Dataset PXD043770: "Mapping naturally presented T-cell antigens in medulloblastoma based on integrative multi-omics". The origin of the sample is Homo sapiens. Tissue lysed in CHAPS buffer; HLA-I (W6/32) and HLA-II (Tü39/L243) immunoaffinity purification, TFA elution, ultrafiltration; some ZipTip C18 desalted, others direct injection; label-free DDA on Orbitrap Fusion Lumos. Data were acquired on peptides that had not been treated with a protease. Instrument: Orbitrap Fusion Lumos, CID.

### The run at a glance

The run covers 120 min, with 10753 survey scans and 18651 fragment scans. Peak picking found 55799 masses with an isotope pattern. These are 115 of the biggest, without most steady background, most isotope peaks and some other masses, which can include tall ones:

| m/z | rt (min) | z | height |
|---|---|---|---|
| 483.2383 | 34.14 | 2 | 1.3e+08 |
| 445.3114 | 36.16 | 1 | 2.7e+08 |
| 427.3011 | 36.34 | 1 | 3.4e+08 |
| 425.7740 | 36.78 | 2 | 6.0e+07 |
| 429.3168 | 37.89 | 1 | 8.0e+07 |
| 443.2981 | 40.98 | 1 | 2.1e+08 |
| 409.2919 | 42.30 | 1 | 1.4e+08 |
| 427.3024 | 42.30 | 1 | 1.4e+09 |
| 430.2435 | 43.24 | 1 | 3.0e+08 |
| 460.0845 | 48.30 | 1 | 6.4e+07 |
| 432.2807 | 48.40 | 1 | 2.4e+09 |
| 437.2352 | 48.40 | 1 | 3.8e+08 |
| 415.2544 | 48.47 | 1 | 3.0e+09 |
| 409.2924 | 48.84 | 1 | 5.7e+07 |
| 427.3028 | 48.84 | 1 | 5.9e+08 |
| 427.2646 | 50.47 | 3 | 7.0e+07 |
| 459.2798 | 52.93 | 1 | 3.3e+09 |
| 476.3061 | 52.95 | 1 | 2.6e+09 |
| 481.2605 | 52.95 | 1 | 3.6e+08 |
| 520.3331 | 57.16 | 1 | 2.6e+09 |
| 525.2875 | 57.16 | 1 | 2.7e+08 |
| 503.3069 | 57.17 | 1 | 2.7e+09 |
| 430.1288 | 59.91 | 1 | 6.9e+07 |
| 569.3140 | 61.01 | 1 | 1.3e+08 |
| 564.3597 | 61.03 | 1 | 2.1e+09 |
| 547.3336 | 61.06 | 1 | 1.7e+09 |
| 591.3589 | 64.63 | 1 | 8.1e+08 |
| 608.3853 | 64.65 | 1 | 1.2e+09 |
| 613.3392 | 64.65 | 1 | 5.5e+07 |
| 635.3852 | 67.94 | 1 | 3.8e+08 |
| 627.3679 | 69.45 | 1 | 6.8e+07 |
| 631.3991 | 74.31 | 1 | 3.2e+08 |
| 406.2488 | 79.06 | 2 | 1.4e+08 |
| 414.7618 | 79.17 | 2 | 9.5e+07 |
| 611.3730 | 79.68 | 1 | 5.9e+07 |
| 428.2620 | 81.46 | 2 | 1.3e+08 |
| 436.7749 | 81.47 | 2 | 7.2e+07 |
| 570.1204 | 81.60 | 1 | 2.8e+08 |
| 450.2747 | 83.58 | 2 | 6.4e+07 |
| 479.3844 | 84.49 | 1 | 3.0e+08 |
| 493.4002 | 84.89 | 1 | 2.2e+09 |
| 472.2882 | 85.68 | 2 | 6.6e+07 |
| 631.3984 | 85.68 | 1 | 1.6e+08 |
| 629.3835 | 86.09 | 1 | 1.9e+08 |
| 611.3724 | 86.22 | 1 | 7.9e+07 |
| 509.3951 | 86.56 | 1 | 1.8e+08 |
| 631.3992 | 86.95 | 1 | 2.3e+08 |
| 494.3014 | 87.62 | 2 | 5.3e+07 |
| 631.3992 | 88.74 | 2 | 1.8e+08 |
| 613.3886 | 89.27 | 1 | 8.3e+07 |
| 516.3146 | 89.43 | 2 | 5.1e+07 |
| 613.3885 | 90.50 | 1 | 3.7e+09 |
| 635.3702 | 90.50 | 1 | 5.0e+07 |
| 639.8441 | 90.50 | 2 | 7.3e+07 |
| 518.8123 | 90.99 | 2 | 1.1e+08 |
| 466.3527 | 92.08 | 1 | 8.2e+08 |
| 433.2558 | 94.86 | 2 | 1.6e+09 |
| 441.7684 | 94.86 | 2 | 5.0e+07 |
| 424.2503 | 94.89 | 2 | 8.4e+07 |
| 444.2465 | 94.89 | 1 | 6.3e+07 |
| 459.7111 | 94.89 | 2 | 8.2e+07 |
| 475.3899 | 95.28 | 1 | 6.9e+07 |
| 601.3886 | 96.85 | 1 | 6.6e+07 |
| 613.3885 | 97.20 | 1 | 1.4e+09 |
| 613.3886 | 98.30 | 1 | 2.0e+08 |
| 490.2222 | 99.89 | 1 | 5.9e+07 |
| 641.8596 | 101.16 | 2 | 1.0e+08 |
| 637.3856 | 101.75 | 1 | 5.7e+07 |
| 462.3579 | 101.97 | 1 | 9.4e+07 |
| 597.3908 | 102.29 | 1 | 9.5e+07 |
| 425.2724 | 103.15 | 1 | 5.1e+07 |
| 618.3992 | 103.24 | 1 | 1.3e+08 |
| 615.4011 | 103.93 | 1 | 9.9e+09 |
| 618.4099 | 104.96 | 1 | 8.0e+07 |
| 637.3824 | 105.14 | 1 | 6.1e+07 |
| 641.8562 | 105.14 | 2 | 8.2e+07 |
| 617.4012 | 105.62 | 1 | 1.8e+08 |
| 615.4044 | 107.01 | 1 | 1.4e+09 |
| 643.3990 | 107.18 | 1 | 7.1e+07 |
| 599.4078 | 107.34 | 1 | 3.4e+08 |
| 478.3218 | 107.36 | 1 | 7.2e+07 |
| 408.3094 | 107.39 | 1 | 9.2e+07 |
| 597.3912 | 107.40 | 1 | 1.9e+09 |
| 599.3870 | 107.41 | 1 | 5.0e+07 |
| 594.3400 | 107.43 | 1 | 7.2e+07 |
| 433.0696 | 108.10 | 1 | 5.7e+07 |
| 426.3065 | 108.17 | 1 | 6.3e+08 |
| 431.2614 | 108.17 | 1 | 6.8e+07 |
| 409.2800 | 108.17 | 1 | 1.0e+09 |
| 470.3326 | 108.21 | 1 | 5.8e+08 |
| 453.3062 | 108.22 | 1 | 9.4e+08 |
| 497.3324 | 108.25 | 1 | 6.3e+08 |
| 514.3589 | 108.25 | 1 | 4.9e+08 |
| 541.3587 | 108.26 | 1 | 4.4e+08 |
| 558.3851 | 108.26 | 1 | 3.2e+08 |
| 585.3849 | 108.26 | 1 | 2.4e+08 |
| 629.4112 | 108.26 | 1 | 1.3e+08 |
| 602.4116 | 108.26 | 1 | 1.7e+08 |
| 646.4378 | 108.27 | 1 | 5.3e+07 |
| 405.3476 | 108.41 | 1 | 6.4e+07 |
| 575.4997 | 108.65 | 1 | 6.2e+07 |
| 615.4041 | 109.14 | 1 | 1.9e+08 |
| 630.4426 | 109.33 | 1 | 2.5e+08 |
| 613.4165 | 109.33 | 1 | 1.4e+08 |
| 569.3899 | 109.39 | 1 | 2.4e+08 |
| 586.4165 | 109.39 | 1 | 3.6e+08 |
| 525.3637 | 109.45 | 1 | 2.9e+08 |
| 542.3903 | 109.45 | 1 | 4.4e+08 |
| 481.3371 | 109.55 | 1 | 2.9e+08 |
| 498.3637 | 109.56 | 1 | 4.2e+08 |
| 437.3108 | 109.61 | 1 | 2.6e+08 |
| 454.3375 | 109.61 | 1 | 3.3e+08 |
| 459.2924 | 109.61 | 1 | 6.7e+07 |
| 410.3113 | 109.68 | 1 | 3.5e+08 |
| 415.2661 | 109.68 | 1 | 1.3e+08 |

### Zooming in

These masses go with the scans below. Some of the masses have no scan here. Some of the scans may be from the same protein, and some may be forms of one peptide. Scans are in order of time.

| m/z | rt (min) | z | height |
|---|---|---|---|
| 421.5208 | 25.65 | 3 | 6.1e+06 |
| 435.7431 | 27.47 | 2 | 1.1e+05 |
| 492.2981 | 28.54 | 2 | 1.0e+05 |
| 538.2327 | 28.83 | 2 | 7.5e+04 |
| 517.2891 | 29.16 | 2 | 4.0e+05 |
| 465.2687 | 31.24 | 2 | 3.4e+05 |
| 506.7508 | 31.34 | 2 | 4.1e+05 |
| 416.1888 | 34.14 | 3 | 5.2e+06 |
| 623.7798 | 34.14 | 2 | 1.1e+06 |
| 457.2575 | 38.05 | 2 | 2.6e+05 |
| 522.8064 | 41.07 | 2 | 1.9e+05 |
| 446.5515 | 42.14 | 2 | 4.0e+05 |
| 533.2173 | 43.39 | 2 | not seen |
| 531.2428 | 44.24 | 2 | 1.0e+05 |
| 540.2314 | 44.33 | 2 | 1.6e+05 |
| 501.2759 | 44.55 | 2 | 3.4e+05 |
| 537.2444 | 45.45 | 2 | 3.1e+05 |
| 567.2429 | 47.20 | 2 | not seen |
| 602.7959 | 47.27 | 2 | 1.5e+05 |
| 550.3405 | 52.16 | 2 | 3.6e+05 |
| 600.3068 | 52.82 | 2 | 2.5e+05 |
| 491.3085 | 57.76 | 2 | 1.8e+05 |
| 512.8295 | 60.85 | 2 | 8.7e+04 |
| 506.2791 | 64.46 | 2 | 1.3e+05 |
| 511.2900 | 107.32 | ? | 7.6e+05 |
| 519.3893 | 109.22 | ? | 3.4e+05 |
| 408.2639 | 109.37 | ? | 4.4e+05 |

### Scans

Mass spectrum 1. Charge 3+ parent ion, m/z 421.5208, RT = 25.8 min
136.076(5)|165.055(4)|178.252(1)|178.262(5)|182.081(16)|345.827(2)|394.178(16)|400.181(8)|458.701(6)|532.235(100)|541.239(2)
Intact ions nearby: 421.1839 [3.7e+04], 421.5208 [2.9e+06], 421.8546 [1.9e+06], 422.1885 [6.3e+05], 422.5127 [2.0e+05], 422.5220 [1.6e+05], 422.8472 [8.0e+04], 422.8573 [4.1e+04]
Likeliest peptide: ETERRM(ox)DFY 60%
Assigned peaks:
m/z 136.076: imm Y
m/z 182.081: y1
m/z 458.701: b7-H2O++
m/z 532.235: b8-H2O++
m/z 541.239: b8++

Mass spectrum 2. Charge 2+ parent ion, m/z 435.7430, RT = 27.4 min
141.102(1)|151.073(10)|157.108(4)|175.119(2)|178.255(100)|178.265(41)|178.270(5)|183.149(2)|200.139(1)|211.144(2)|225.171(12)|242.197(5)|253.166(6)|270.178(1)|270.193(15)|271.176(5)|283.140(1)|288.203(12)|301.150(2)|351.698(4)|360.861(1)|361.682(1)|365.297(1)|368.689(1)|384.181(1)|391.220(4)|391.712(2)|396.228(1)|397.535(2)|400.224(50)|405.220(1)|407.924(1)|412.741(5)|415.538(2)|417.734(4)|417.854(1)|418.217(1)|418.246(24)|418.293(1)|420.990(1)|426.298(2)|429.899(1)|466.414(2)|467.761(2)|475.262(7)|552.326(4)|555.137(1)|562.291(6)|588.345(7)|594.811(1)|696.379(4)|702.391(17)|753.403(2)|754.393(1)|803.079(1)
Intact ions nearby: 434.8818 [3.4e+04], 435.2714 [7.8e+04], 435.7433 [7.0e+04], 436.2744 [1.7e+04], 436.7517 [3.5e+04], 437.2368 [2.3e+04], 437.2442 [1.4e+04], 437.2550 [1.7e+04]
Likeliest peptide: APNLRGSGV 99%
Assigned peaks:
m/z 141.102: a2
m/z 283.140: b3
m/z 301.150: y4-H2O
m/z 351.698: y7++
m/z 368.689: b8-NH3++
m/z 391.220: y8-H2O++
m/z 391.712: y8-NH3++
m/z 396.228: b4
m/z 400.224: y8++
m/z 475.262: y5
m/z 552.326: b5
m/z 588.345: y6
m/z 696.379: b7
m/z 702.391: y7
m/z 753.403: b8

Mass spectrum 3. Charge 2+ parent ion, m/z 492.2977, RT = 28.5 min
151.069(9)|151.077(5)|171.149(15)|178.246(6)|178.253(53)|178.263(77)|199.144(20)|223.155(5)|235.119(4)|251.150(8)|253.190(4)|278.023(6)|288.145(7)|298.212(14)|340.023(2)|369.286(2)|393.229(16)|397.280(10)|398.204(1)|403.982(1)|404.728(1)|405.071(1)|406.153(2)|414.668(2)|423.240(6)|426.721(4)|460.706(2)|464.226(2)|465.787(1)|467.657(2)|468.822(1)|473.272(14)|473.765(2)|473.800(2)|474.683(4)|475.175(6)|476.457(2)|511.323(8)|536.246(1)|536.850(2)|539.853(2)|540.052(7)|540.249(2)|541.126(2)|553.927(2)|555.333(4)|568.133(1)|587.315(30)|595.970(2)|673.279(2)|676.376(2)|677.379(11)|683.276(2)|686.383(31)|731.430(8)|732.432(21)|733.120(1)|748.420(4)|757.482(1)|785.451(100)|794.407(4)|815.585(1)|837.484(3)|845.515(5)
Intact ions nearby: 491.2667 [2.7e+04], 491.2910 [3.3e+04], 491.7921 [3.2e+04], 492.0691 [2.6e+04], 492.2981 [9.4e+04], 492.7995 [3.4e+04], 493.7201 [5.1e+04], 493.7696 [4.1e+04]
Likeliest peptide: VVVVNPQTK 99%
Assigned peaks:
m/z 171.149: a2
m/z 199.144: b2
m/z 298.212: b3
m/z 369.286: a4
m/z 393.229: y7++
m/z 397.280: b4
m/z 473.272: y4
m/z 511.323: b5
m/z 587.315: y5
m/z 686.383: y6
m/z 785.451: y7
m/z 837.484: b8

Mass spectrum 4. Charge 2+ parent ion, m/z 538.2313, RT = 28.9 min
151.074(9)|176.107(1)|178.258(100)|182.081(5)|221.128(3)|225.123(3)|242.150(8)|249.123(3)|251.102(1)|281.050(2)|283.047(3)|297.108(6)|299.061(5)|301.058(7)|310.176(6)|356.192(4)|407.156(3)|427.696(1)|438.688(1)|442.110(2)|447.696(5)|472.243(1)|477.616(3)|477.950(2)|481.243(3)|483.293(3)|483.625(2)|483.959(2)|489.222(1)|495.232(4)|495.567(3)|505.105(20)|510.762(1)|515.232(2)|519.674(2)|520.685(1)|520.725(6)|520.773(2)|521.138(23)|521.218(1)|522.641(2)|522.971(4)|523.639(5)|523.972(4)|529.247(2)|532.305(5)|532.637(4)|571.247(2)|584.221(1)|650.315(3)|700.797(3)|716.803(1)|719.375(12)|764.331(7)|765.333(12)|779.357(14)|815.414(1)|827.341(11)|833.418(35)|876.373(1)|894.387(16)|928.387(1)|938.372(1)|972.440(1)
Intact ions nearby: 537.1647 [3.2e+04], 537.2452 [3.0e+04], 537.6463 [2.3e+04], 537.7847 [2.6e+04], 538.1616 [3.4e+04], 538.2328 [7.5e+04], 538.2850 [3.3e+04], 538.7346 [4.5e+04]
Likeliest peptide: FTDKSAEDY 99%
Assigned peaks:
m/z 182.081: y1
m/z 221.128: a2
m/z 249.123: b2
m/z 297.108: y2
m/z 438.688: b8-H2O++
m/z 447.696: b8++
m/z 584.221: y5
m/z 650.315: b6
m/z 779.357: b7
m/z 827.341: y7
m/z 876.373: b8-H2O
m/z 894.387: b8
m/z 928.387: y8

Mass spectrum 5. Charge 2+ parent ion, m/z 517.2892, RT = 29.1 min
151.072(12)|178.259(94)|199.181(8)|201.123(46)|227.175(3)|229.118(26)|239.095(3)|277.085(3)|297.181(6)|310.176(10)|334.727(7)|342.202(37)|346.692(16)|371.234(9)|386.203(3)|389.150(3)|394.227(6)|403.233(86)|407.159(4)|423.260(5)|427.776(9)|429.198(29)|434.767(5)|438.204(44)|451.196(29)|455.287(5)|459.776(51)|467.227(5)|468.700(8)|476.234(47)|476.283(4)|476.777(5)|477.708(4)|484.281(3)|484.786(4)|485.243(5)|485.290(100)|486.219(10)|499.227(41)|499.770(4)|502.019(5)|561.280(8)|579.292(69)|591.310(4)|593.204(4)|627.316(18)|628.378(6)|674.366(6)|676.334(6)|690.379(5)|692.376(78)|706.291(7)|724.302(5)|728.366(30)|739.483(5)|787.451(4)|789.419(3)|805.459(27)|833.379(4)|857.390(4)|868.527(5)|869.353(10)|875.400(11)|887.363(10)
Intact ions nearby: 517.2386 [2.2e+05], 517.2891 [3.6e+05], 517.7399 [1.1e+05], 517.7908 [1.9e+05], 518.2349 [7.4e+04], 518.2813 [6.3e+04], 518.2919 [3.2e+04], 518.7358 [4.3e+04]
Likeliest peptide: DIIIKREM(ox) 99%
Assigned peaks:
m/z 199.181: internal II-CO
m/z 201.123: a2
m/z 227.175: internal II
m/z 229.118: b2
m/z 277.085: y2-H2O
m/z 342.202: b3
m/z 346.692: y5++
m/z 371.234: y6-CH4SO++
m/z 394.227: y6-H2O++
m/z 403.233: y6++
m/z 427.776: y7-CH4SO++
m/z 434.767: b7++
m/z 451.196: y3
m/z 455.287: b4
m/z 459.776: y7++
m/z 485.290: prec-CH4SO++
m/z 561.280: y4-H2O
m/z 579.292: y4
m/z 628.378: y5-CH4SO
m/z 674.366: y5-H2O
m/z 692.376: y5
m/z 739.483: b6
m/z 787.451: y6-H2O
m/z 805.459: y6
m/z 868.527: b7

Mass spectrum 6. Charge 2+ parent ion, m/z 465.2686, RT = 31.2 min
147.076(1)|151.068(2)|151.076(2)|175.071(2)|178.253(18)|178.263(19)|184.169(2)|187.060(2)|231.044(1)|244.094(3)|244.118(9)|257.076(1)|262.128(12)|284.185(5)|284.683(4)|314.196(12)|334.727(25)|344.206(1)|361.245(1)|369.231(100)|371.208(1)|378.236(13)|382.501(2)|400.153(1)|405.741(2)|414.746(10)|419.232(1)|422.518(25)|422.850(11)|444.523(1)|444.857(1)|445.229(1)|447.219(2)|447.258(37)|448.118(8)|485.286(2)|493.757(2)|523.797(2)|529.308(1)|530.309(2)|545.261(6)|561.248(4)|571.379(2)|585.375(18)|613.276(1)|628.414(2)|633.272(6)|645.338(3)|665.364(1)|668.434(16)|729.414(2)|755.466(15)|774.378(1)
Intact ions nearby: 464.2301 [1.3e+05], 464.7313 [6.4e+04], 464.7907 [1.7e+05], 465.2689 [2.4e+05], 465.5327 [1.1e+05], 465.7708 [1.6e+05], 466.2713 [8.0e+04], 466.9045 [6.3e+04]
Likeliest peptide: SSSPPILTK 98%
Assigned peaks:
m/z 147.076: a2
m/z 175.071: b2
m/z 244.094: b3-H2O
m/z 361.245: y3
m/z 369.231: y7-H2O++
m/z 378.236: y7++
m/z 571.379: y5
m/z 668.434: y6
m/z 755.466: y7

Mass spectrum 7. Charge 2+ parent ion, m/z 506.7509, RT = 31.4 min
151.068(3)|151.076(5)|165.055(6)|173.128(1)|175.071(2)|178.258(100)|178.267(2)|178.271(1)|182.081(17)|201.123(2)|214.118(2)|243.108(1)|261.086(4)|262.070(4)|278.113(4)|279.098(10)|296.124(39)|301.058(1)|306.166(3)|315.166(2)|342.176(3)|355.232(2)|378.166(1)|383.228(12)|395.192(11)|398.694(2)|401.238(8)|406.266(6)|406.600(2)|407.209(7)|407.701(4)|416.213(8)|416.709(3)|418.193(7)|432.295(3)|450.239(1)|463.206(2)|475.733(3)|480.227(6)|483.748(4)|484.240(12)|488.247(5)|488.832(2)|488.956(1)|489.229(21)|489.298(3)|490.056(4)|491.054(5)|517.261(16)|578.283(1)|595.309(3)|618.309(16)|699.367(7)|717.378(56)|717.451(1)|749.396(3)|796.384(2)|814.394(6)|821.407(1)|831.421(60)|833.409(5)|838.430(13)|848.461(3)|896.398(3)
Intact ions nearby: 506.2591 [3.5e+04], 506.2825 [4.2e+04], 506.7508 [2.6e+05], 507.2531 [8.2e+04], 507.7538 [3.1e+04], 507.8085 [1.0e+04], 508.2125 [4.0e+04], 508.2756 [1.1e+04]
Likeliest peptide: SSDKVTVNY 99%
Assigned peaks:
m/z 173.128: internal VT-CO
m/z 175.071: b2
m/z 182.081: y1
m/z 201.123: internal VT
m/z 214.118: internal VN
m/z 278.113: y2-H2O
m/z 279.098: y2-NH3
m/z 296.124: y2
m/z 315.166: internal TVN
m/z 378.166: y3-NH3
m/z 395.192: y3
m/z 407.209: b8-H2O++
m/z 407.701: b8-NH3++
m/z 416.213: b8++
m/z 418.193: b4
m/z 517.261: b5
m/z 578.283: y5-NH3
m/z 595.309: y5
m/z 618.309: b6
m/z 699.367: b7-H2O
m/z 717.378: b7
m/z 814.394: b8-NH3
m/z 821.407: y7-NH3
m/z 831.421: b8
m/z 838.430: y7

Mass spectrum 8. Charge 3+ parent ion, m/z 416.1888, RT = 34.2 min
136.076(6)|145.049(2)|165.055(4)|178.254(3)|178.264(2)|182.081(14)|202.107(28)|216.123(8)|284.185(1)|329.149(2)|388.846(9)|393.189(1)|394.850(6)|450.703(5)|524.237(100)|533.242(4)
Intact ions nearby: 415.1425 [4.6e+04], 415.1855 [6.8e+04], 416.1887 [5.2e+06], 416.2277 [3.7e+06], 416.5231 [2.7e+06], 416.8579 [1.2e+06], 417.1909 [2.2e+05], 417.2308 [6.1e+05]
Likeliest peptide: ETERRMDFY 90%
Assigned peaks:
m/z 136.076: imm Y
m/z 182.081: y1
m/z 329.149: y2
m/z 393.189: b6-H2O++
m/z 450.703: b7-H2O++
m/z 524.237: b8-H2O++
m/z 533.242: b8++

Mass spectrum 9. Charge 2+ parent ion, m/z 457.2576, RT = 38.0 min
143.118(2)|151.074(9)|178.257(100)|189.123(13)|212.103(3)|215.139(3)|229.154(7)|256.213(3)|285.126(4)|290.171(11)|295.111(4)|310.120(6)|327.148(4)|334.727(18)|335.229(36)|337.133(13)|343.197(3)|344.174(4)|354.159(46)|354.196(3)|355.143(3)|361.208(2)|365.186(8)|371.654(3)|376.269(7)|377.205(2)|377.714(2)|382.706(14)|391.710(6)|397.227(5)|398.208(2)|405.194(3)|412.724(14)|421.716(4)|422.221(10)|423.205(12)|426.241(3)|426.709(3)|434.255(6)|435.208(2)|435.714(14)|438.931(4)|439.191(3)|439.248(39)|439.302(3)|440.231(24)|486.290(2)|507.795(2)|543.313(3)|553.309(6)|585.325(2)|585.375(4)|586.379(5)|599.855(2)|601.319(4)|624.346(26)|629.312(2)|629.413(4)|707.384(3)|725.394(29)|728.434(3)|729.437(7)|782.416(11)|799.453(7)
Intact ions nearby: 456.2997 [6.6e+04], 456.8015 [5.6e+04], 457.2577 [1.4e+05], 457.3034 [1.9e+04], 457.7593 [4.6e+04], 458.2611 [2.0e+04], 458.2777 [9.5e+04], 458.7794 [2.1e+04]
Likeliest peptide: APRDIATGL 90%
Assigned peaks:
m/z 189.123: y2
m/z 212.103: b4-NH3++
m/z 290.171: y3
m/z 343.197: y4-H2O
m/z 354.196: b7-H2O++
m/z 361.208: y4
m/z 382.706: b8-H2O++
m/z 391.710: b8++
m/z 553.309: b5
m/z 624.346: b6
m/z 707.384: b7-H2O
m/z 725.394: b7
m/z 782.416: b8

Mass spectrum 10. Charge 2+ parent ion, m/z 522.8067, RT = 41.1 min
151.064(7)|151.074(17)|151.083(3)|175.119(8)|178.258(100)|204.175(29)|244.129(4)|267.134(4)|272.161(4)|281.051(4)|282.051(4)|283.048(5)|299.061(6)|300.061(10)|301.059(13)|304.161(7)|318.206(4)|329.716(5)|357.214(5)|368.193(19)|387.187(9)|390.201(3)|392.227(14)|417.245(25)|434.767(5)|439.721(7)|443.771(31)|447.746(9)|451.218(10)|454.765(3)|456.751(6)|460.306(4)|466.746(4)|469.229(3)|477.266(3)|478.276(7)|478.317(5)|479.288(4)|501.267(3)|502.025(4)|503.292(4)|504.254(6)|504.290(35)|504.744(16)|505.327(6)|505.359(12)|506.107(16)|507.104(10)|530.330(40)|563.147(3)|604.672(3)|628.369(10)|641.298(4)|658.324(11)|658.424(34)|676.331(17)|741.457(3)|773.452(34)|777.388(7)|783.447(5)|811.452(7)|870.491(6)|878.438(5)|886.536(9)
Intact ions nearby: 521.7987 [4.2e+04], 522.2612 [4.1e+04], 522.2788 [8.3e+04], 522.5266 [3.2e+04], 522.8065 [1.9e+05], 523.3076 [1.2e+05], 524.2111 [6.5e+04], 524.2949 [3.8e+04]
Likeliest peptide: SALDKIIER 99%
Assigned peaks:
m/z 175.119: y1
m/z 272.161: b3
m/z 304.161: y2
m/z 329.716: y5++
m/z 357.214: internal LDK
m/z 387.187: b4
m/z 417.245: y3
m/z 434.767: y7-H2O++
m/z 443.771: y7++
m/z 479.288: y8++
m/z 530.330: y4
m/z 628.369: b6
m/z 658.424: y5
m/z 741.457: b7
m/z 773.452: y6
m/z 870.491: b8
m/z 886.536: y7

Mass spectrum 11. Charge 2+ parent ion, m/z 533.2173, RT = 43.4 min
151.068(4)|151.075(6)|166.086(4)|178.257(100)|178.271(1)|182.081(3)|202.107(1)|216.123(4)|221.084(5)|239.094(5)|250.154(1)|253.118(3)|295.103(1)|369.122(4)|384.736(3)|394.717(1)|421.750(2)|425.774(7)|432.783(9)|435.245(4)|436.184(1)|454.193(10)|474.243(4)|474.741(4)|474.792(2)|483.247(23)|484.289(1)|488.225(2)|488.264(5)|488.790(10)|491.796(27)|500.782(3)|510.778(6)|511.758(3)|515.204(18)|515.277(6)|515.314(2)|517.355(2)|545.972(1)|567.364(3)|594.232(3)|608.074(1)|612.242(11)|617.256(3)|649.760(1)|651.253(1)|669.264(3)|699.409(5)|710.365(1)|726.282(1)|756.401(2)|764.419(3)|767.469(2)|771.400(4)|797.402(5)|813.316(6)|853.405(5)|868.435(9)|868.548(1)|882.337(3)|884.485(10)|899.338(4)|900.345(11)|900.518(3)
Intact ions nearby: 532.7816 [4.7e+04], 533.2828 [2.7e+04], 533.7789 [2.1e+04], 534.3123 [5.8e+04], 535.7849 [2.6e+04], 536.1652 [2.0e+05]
Likeliest peptide: YGGGGGYGGSSF 99%
Assigned peaks:
m/z 166.086: y1
m/z 253.118: y2
m/z 436.184: y5-H2O
m/z 454.193: y5
m/z 594.232: b7-H2O
m/z 612.242: b7
m/z 617.256: y6
m/z 651.253: b8-H2O
m/z 669.264: b8
m/z 726.282: b9
m/z 813.316: b10
m/z 882.337: b11-H2O
m/z 900.345: b11

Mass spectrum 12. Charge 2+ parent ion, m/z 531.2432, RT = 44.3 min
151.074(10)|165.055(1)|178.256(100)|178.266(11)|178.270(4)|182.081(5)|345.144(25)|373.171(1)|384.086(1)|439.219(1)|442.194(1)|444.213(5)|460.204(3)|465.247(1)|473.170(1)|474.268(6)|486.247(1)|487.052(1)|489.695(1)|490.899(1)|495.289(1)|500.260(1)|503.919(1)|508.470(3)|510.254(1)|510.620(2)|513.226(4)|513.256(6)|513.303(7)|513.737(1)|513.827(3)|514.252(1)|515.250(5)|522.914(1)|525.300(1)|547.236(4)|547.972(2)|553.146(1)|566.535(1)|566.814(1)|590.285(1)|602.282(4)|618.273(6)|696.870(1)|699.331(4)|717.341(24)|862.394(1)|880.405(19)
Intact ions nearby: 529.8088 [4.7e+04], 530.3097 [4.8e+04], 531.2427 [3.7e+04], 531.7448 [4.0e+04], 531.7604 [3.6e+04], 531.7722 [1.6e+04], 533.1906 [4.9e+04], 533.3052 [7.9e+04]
Likeliest peptide: VSDASSAVYY 99%
Assigned peaks:
m/z 182.081: y1
m/z 345.144: y2
m/z 373.171: b4
m/z 442.194: b5-H2O
m/z 444.213: y3
m/z 460.204: b5
m/z 515.250: y4
m/z 547.236: b6
m/z 602.282: y5
m/z 618.273: b7
m/z 699.331: b8-H2O
m/z 717.341: b8
m/z 862.394: b9-H2O
m/z 880.405: b9

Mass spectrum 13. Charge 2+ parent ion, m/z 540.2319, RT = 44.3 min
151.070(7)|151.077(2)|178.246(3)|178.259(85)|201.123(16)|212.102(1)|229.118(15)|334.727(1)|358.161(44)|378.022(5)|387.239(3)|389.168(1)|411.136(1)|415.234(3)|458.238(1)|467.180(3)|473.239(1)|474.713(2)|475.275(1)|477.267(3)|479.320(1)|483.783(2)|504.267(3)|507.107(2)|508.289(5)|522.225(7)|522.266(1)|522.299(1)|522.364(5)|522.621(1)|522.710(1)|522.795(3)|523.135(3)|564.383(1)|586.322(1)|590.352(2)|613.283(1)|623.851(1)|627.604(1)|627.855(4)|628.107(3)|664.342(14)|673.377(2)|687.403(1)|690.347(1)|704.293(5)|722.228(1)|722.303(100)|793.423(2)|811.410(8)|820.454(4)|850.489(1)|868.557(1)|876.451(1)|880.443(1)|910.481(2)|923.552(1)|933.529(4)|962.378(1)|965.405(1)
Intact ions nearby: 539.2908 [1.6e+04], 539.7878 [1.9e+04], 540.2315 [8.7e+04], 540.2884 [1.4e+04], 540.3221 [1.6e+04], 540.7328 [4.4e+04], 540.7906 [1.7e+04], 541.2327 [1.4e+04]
Likeliest peptide: DLEPGTM(ox)DSV 90%
Assigned peaks:
m/z 201.123: a2
m/z 229.118: b2
m/z 358.161: b3
m/z 467.180: y4
m/z 613.283: b6
m/z 704.293: y7-H2O
m/z 722.303: y7
m/z 962.378: b9

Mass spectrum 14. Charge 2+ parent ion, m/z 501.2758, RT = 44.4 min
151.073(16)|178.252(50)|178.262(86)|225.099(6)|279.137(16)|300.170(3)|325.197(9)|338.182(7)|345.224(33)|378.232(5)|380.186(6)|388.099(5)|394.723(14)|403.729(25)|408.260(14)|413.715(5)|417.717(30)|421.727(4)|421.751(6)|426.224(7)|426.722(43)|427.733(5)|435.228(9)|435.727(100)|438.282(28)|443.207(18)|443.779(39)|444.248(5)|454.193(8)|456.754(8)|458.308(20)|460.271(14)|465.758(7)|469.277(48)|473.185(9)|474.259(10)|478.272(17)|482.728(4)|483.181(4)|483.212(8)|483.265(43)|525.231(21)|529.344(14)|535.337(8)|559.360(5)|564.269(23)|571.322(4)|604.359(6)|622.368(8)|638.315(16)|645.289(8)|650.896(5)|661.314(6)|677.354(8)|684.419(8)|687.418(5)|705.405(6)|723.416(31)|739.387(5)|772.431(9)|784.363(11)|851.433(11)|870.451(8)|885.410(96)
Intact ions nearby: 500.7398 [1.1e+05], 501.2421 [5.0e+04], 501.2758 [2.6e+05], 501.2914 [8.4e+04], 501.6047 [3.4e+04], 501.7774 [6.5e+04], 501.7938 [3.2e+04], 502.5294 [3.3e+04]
Likeliest peptide: APRLPSTM(ox)L 99%
Assigned peaks:
m/z 279.137: y2
m/z 325.197: b3
m/z 380.186: y3
m/z 426.722: b8-H2O++
m/z 435.727: b8++
m/z 438.282: b4
m/z 456.754: y8-H2O++
m/z 465.758: y8++
m/z 469.277: prec-CH4SO++
m/z 535.337: b5
m/z 564.269: y5
m/z 604.359: b6-H2O
m/z 622.368: b6
m/z 677.354: y6
m/z 705.405: b7-H2O
m/z 723.416: b7
m/z 870.451: b8
Another precursor seems to contribute: EVGGEALGRL (2+, m/z 500.78): y3 345.224, y4 458.308, y5 529.344, y8 772.431

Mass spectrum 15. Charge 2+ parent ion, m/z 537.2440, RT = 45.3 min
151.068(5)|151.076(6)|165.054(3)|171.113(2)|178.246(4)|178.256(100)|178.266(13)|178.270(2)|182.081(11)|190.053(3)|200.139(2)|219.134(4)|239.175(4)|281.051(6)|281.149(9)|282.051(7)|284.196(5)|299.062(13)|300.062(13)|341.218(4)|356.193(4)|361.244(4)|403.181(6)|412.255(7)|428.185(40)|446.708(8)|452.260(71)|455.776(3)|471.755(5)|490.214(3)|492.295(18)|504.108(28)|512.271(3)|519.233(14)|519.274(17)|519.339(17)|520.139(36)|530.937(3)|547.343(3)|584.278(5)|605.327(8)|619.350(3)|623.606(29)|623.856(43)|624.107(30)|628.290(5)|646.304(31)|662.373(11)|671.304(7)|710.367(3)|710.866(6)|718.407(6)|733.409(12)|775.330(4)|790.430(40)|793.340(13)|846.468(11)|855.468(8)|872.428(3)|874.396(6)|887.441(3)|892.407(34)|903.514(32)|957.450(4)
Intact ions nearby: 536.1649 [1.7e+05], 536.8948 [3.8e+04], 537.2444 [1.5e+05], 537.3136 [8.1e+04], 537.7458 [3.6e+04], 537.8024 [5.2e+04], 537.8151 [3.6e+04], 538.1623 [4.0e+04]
Likeliest peptide: ISDSSGVM(ox)VY 99%
Assigned peaks:
m/z 182.081: y1
m/z 281.149: y2
m/z 403.181: b4
m/z 428.185: y3
m/z 490.214: b5
m/z 584.278: y5
m/z 628.290: b7-H2O
m/z 646.304: b7
m/z 671.304: y6
m/z 775.330: b8-H2O
m/z 793.340: b8
m/z 874.396: b9-H2O
m/z 892.407: b9
Another precursor seems to contribute: AVIGADSVTLK (2+, m/z 537.31): b2 171.113, b3 284.196, b4 341.218, y3 361.244, b5 412.255, y5 547.343, y6 662.373, y7 733.409, y8 790.430, y9 903.514

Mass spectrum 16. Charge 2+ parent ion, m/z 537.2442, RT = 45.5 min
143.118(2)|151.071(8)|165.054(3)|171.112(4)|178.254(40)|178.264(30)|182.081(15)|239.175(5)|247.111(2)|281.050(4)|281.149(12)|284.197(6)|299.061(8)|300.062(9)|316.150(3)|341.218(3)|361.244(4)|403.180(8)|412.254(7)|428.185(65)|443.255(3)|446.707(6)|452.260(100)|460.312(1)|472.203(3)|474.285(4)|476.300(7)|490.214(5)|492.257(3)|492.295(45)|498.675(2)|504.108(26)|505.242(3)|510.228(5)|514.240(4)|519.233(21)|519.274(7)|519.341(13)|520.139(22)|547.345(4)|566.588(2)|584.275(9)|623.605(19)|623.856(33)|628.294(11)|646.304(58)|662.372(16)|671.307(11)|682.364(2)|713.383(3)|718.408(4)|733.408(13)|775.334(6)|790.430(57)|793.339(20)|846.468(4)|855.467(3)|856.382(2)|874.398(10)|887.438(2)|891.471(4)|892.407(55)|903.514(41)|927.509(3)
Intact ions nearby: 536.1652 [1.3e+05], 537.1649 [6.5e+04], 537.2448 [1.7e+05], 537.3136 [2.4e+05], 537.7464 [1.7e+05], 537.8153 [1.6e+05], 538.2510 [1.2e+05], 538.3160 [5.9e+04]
The same precursor as scan 15 and at about the same time. Shared peaks include scan 15's b7, b8, b9, y1, y2, y3, y5 and y6.
Likeliest peptide: ISDSSGVM(ox)VY 99%
Assigned peaks:
m/z 182.081: y1
m/z 281.149: y2
m/z 316.150: b3
m/z 403.180: b4
m/z 428.185: y3
m/z 472.203: b5-H2O
m/z 490.214: b5
m/z 505.242: prec-CH4SO++
m/z 584.275: y5
m/z 628.294: b7-H2O
m/z 646.304: b7
m/z 671.307: y6
m/z 775.334: b8-H2O
m/z 793.339: b8
m/z 874.398: b9-H2O
m/z 892.407: b9
Another precursor seems to contribute: AVIGADSVTLK (2+, m/z 537.31): b2 171.112, b3 284.197, b4 341.218, y3 361.244, b5 412.254, y4 460.312, y5 547.345, y6 662.372, b8 713.383, y7 733.408, y8 790.430, y9 903.514, b10 927.509

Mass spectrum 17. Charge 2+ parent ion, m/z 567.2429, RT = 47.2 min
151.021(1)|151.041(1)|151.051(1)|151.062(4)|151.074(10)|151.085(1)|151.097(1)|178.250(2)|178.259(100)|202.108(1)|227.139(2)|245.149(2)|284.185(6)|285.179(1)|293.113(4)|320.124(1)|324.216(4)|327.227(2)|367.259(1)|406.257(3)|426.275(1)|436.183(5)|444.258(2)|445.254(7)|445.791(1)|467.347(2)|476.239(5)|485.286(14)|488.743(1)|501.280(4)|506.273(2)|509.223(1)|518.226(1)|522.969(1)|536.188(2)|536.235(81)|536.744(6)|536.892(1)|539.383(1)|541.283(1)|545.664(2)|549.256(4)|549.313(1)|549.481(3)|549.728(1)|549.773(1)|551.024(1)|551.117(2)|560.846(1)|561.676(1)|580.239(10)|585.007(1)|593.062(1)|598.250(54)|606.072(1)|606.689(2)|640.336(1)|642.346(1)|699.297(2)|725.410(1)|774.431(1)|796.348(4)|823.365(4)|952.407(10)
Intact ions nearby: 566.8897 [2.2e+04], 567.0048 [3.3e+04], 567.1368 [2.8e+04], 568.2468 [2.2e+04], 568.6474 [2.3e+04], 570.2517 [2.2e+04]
Likeliest peptide: YSSPYPQEY 99%
Assigned peaks:
m/z 293.113: y2-H2O
m/z 320.124: b3-H2O
m/z 518.226: y4-H2O
m/z 536.235: y4
m/z 580.239: b5-H2O
m/z 598.250: b5
m/z 699.297: y5
m/z 796.348: y6
m/z 823.365: b7
m/z 952.407: b8

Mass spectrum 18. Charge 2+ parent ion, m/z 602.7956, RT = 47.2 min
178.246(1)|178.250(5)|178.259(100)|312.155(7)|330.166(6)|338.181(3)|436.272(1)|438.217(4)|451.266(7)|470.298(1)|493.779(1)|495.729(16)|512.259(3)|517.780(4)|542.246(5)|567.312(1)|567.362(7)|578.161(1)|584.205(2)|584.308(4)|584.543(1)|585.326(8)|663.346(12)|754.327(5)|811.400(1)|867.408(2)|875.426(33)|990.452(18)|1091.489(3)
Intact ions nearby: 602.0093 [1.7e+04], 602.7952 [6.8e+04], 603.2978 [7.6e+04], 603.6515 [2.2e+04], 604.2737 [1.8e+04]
Likeliest peptide: ITDPDPDIRY 99%
Assigned peaks:
m/z 312.155: b3-H2O
m/z 330.166: b3
m/z 338.181: y2
m/z 438.217: y7++
m/z 451.266: y3
m/z 495.729: y8++
m/z 512.259: b9++
m/z 542.246: b5
m/z 663.346: y5
m/z 754.327: b7
m/z 867.408: b8
m/z 875.426: y7
m/z 990.452: y8

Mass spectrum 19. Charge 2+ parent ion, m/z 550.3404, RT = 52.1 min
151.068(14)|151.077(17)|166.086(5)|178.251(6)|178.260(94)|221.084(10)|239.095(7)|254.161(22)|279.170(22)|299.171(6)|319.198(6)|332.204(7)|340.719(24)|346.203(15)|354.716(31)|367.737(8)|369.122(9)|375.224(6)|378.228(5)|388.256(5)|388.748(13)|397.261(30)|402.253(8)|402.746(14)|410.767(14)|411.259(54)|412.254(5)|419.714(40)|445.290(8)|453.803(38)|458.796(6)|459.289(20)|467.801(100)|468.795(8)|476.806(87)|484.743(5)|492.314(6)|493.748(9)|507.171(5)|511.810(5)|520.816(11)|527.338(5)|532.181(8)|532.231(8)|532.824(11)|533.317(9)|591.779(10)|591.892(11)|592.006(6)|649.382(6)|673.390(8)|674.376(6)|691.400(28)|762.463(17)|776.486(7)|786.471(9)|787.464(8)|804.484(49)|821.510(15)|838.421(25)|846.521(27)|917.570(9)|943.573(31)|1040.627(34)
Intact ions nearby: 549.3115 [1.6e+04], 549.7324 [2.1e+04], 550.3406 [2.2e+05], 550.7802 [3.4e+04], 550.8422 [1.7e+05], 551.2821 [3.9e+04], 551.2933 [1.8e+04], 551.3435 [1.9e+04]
Likeliest peptide: RPRLNAILF 99%
Assigned peaks:
m/z 166.086: y1
m/z 254.161: b2
m/z 279.170: y2
m/z 299.171: internal LNA
m/z 319.198: b5++
m/z 346.203: b6-NH3++
m/z 354.716: b6++
m/z 402.253: b7-H2O++
m/z 402.746: b7-NH3++
m/z 411.259: b7++
m/z 412.254: internal LNAI
m/z 458.796: b8-H2O++
m/z 459.289: b8-NH3++
m/z 467.801: b8++
m/z 673.390: y6-NH3
m/z 691.400: b6-NH3
m/z 804.484: b7-NH3
m/z 821.510: b7
m/z 846.521: y7
m/z 917.570: b8-NH3
m/z 943.573: y8

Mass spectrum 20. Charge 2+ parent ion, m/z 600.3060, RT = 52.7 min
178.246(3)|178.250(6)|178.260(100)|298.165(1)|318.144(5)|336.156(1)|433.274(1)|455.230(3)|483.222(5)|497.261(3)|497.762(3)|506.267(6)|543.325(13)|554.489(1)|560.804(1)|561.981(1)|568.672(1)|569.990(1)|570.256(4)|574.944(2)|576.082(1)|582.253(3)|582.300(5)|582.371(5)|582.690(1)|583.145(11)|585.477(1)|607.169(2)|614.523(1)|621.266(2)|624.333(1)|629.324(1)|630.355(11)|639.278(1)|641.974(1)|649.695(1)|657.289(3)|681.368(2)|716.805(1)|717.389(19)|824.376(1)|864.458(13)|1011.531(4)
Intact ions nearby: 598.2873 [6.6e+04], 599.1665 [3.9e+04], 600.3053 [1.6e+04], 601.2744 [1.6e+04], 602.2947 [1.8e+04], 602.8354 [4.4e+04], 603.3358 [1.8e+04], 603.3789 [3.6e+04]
Likeliest peptide: STFFSSPGLTR 99%
Assigned peaks:
m/z 318.144: b3-H2O
m/z 336.156: b3
m/z 455.230: a4
m/z 483.222: b4
m/z 497.261: y9-H2O++
m/z 497.762: y9-H2O++ 13C
m/z 506.267: y9++
m/z 543.325: y5
m/z 570.256: b5
m/z 630.355: y6
m/z 639.278: b6-H2O
m/z 657.289: b6
m/z 717.389: y7
m/z 864.458: y8
m/z 1011.531: y9

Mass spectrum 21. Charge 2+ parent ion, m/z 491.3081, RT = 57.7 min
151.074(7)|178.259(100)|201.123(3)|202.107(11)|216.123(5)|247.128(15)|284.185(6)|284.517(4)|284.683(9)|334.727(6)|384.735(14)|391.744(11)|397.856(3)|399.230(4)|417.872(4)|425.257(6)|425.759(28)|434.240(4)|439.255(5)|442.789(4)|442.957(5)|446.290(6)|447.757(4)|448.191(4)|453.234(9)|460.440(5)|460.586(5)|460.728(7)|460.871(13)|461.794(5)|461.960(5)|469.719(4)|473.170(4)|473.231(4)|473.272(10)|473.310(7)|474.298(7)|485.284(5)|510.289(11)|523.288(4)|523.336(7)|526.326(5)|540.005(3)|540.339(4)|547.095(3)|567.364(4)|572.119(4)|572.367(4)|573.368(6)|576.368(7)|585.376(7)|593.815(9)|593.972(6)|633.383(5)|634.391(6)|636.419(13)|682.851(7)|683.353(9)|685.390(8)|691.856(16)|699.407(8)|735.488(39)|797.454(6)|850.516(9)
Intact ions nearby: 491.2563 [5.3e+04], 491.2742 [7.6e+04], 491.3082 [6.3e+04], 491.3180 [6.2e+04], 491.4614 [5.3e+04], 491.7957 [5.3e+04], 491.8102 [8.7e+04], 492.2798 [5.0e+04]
Likeliest peptide: VPRAVLVDL 98%
Assigned peaks:
m/z 247.128: y2
m/z 384.735: y7-NH3++
m/z 425.759: b8++
m/z 523.336: b5
m/z 540.339: y5-H2O
m/z 636.419: b6
m/z 735.488: b7
m/z 850.516: b8

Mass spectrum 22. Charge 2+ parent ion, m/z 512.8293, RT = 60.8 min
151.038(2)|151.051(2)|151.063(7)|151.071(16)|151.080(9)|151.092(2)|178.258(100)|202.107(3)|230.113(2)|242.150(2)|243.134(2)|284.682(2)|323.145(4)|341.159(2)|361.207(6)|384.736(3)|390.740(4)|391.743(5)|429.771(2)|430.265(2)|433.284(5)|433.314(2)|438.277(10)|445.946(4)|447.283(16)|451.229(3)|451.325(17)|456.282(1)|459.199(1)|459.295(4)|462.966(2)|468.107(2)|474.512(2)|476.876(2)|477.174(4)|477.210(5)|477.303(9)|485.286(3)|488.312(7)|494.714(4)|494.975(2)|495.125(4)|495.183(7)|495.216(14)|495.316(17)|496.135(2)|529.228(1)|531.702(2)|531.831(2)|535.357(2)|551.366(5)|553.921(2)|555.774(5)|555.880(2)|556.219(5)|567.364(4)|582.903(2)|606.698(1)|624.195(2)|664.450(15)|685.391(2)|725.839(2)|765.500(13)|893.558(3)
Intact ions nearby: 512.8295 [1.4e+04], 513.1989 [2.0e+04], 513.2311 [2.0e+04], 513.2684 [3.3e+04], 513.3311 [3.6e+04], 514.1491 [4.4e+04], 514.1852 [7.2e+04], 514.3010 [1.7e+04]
Likeliest peptide: LPRALLTQL 99%
Assigned peaks:
m/z 242.150: y2-H2O
m/z 243.134: y2-NH3
m/z 361.207: y3
m/z 438.277: b4
m/z 447.283: b8++
m/z 456.282: y8++
m/z 551.366: b5
m/z 664.450: b6
m/z 765.500: b7
m/z 893.558: b8

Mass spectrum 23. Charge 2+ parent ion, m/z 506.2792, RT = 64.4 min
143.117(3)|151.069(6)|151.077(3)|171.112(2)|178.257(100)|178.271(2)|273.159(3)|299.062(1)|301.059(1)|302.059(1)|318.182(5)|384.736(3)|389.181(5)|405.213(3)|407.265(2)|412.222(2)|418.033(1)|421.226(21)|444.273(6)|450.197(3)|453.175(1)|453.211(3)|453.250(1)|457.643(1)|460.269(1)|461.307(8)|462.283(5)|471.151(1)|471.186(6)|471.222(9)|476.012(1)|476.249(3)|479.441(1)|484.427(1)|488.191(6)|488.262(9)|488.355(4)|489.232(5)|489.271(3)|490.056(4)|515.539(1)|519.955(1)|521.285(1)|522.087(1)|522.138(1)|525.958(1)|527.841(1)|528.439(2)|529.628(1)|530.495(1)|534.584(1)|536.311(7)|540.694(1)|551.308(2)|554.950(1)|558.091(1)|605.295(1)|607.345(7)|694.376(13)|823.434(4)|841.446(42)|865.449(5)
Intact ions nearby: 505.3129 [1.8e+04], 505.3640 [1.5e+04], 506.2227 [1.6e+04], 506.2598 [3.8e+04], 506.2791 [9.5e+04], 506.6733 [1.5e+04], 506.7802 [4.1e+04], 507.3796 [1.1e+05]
Likeliest peptide: GIFSAEFLK 99%
Assigned peaks:
m/z 143.117: a2
m/z 171.112: b2
m/z 318.182: b3
m/z 405.213: b4
m/z 407.265: y3
m/z 412.222: y7-H2O++
m/z 421.226: y7++
m/z 476.249: b5
m/z 536.311: y4
m/z 605.295: b6
m/z 607.345: y5
m/z 694.376: y6
m/z 823.434: y7-H2O
m/z 841.446: y7
m/z 865.449: b8

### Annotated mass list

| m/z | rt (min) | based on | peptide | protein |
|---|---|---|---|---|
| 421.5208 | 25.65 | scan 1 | ETERRM(ox)DFY (uncertain) | MTURN, if the peptide is right |
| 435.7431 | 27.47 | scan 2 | APNLRGSGV | PPFIBP1 (or a close relative) |
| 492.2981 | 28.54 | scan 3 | VVVVNPQTK | HNRNPA0 |
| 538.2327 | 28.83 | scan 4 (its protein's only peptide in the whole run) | FTDKSAEDY | PAK1 (rests on one peptide) |
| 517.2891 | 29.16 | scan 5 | DIIIKREM(ox) | DIAPH1 |
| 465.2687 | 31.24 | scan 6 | SSSPPILTK | KAT6A |
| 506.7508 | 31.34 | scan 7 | SSDKVTVNY | PADI2 |
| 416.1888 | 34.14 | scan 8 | ETERRMDFY | MTURN |
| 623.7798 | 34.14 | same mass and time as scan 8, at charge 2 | ETERRMDFY | MTURN |
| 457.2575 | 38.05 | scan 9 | APRDIATGL | HEPH |
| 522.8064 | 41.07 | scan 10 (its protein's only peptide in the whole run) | SALDKIIER | ZNF483 (rests on one peptide) |
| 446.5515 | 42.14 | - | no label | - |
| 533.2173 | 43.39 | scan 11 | YGGGGGYGGSSF | HNRNPA0 |
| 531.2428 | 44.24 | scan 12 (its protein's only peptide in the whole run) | VSDASSAVYY | SOX17 (rests on one peptide) |
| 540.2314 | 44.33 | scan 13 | DLEPGTM(ox)DSV | TUBB (or a close relative) |
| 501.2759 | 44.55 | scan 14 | APRLPSTM(ox)L | F2RL3 |
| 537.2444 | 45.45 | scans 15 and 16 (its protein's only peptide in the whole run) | ISDSSGVM(ox)VY | DTNA (rests on one peptide) |
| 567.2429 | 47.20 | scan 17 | YSSPYPQEY | KAT6A (or a close relative) |
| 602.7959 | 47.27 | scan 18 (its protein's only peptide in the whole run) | ITDPDPDIRY | MTOR (rests on one peptide) |
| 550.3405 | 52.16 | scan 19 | RPRLNAILF | DIAPH1 |
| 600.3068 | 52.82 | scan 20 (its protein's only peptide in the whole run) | STFFSSPGLTR | INSM2 (rests on one peptide) |
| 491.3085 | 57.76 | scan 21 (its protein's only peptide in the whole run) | VPRAVLVDL | TUBB4B (or a close relative) (rests on one peptide) |
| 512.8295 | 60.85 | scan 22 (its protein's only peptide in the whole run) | LPRALLTQL | MAP4K2 (rests on one peptide) |
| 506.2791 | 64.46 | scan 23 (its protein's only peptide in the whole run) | GIFSAEFLK | BNIP3L (or a close relative) (rests on one peptide) |
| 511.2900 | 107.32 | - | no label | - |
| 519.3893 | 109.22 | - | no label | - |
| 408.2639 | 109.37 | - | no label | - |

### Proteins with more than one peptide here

- Scans 3 and 11: 2 peptides of Heterogeneous nuclear ribonucleoprotein A0 (HNRNPA0, Q13151). These scans cover residues 37-45 and 294-305 of its 305 residues.
- Scans 5 and 19: 2 peptides of Protein diaphanous homolog 1 (DIAPH1, O60610). These scans cover residues 117-124 and 934-942 of its 1272 residues.
- Scans 6 and 17: 2 peptides of Histone acetyltransferase KAT6A (KAT6A, Q92794). These scans cover residues 523-531 and 999-1007 of its 2004 residues. 1 of the peptides could also come from a close relative.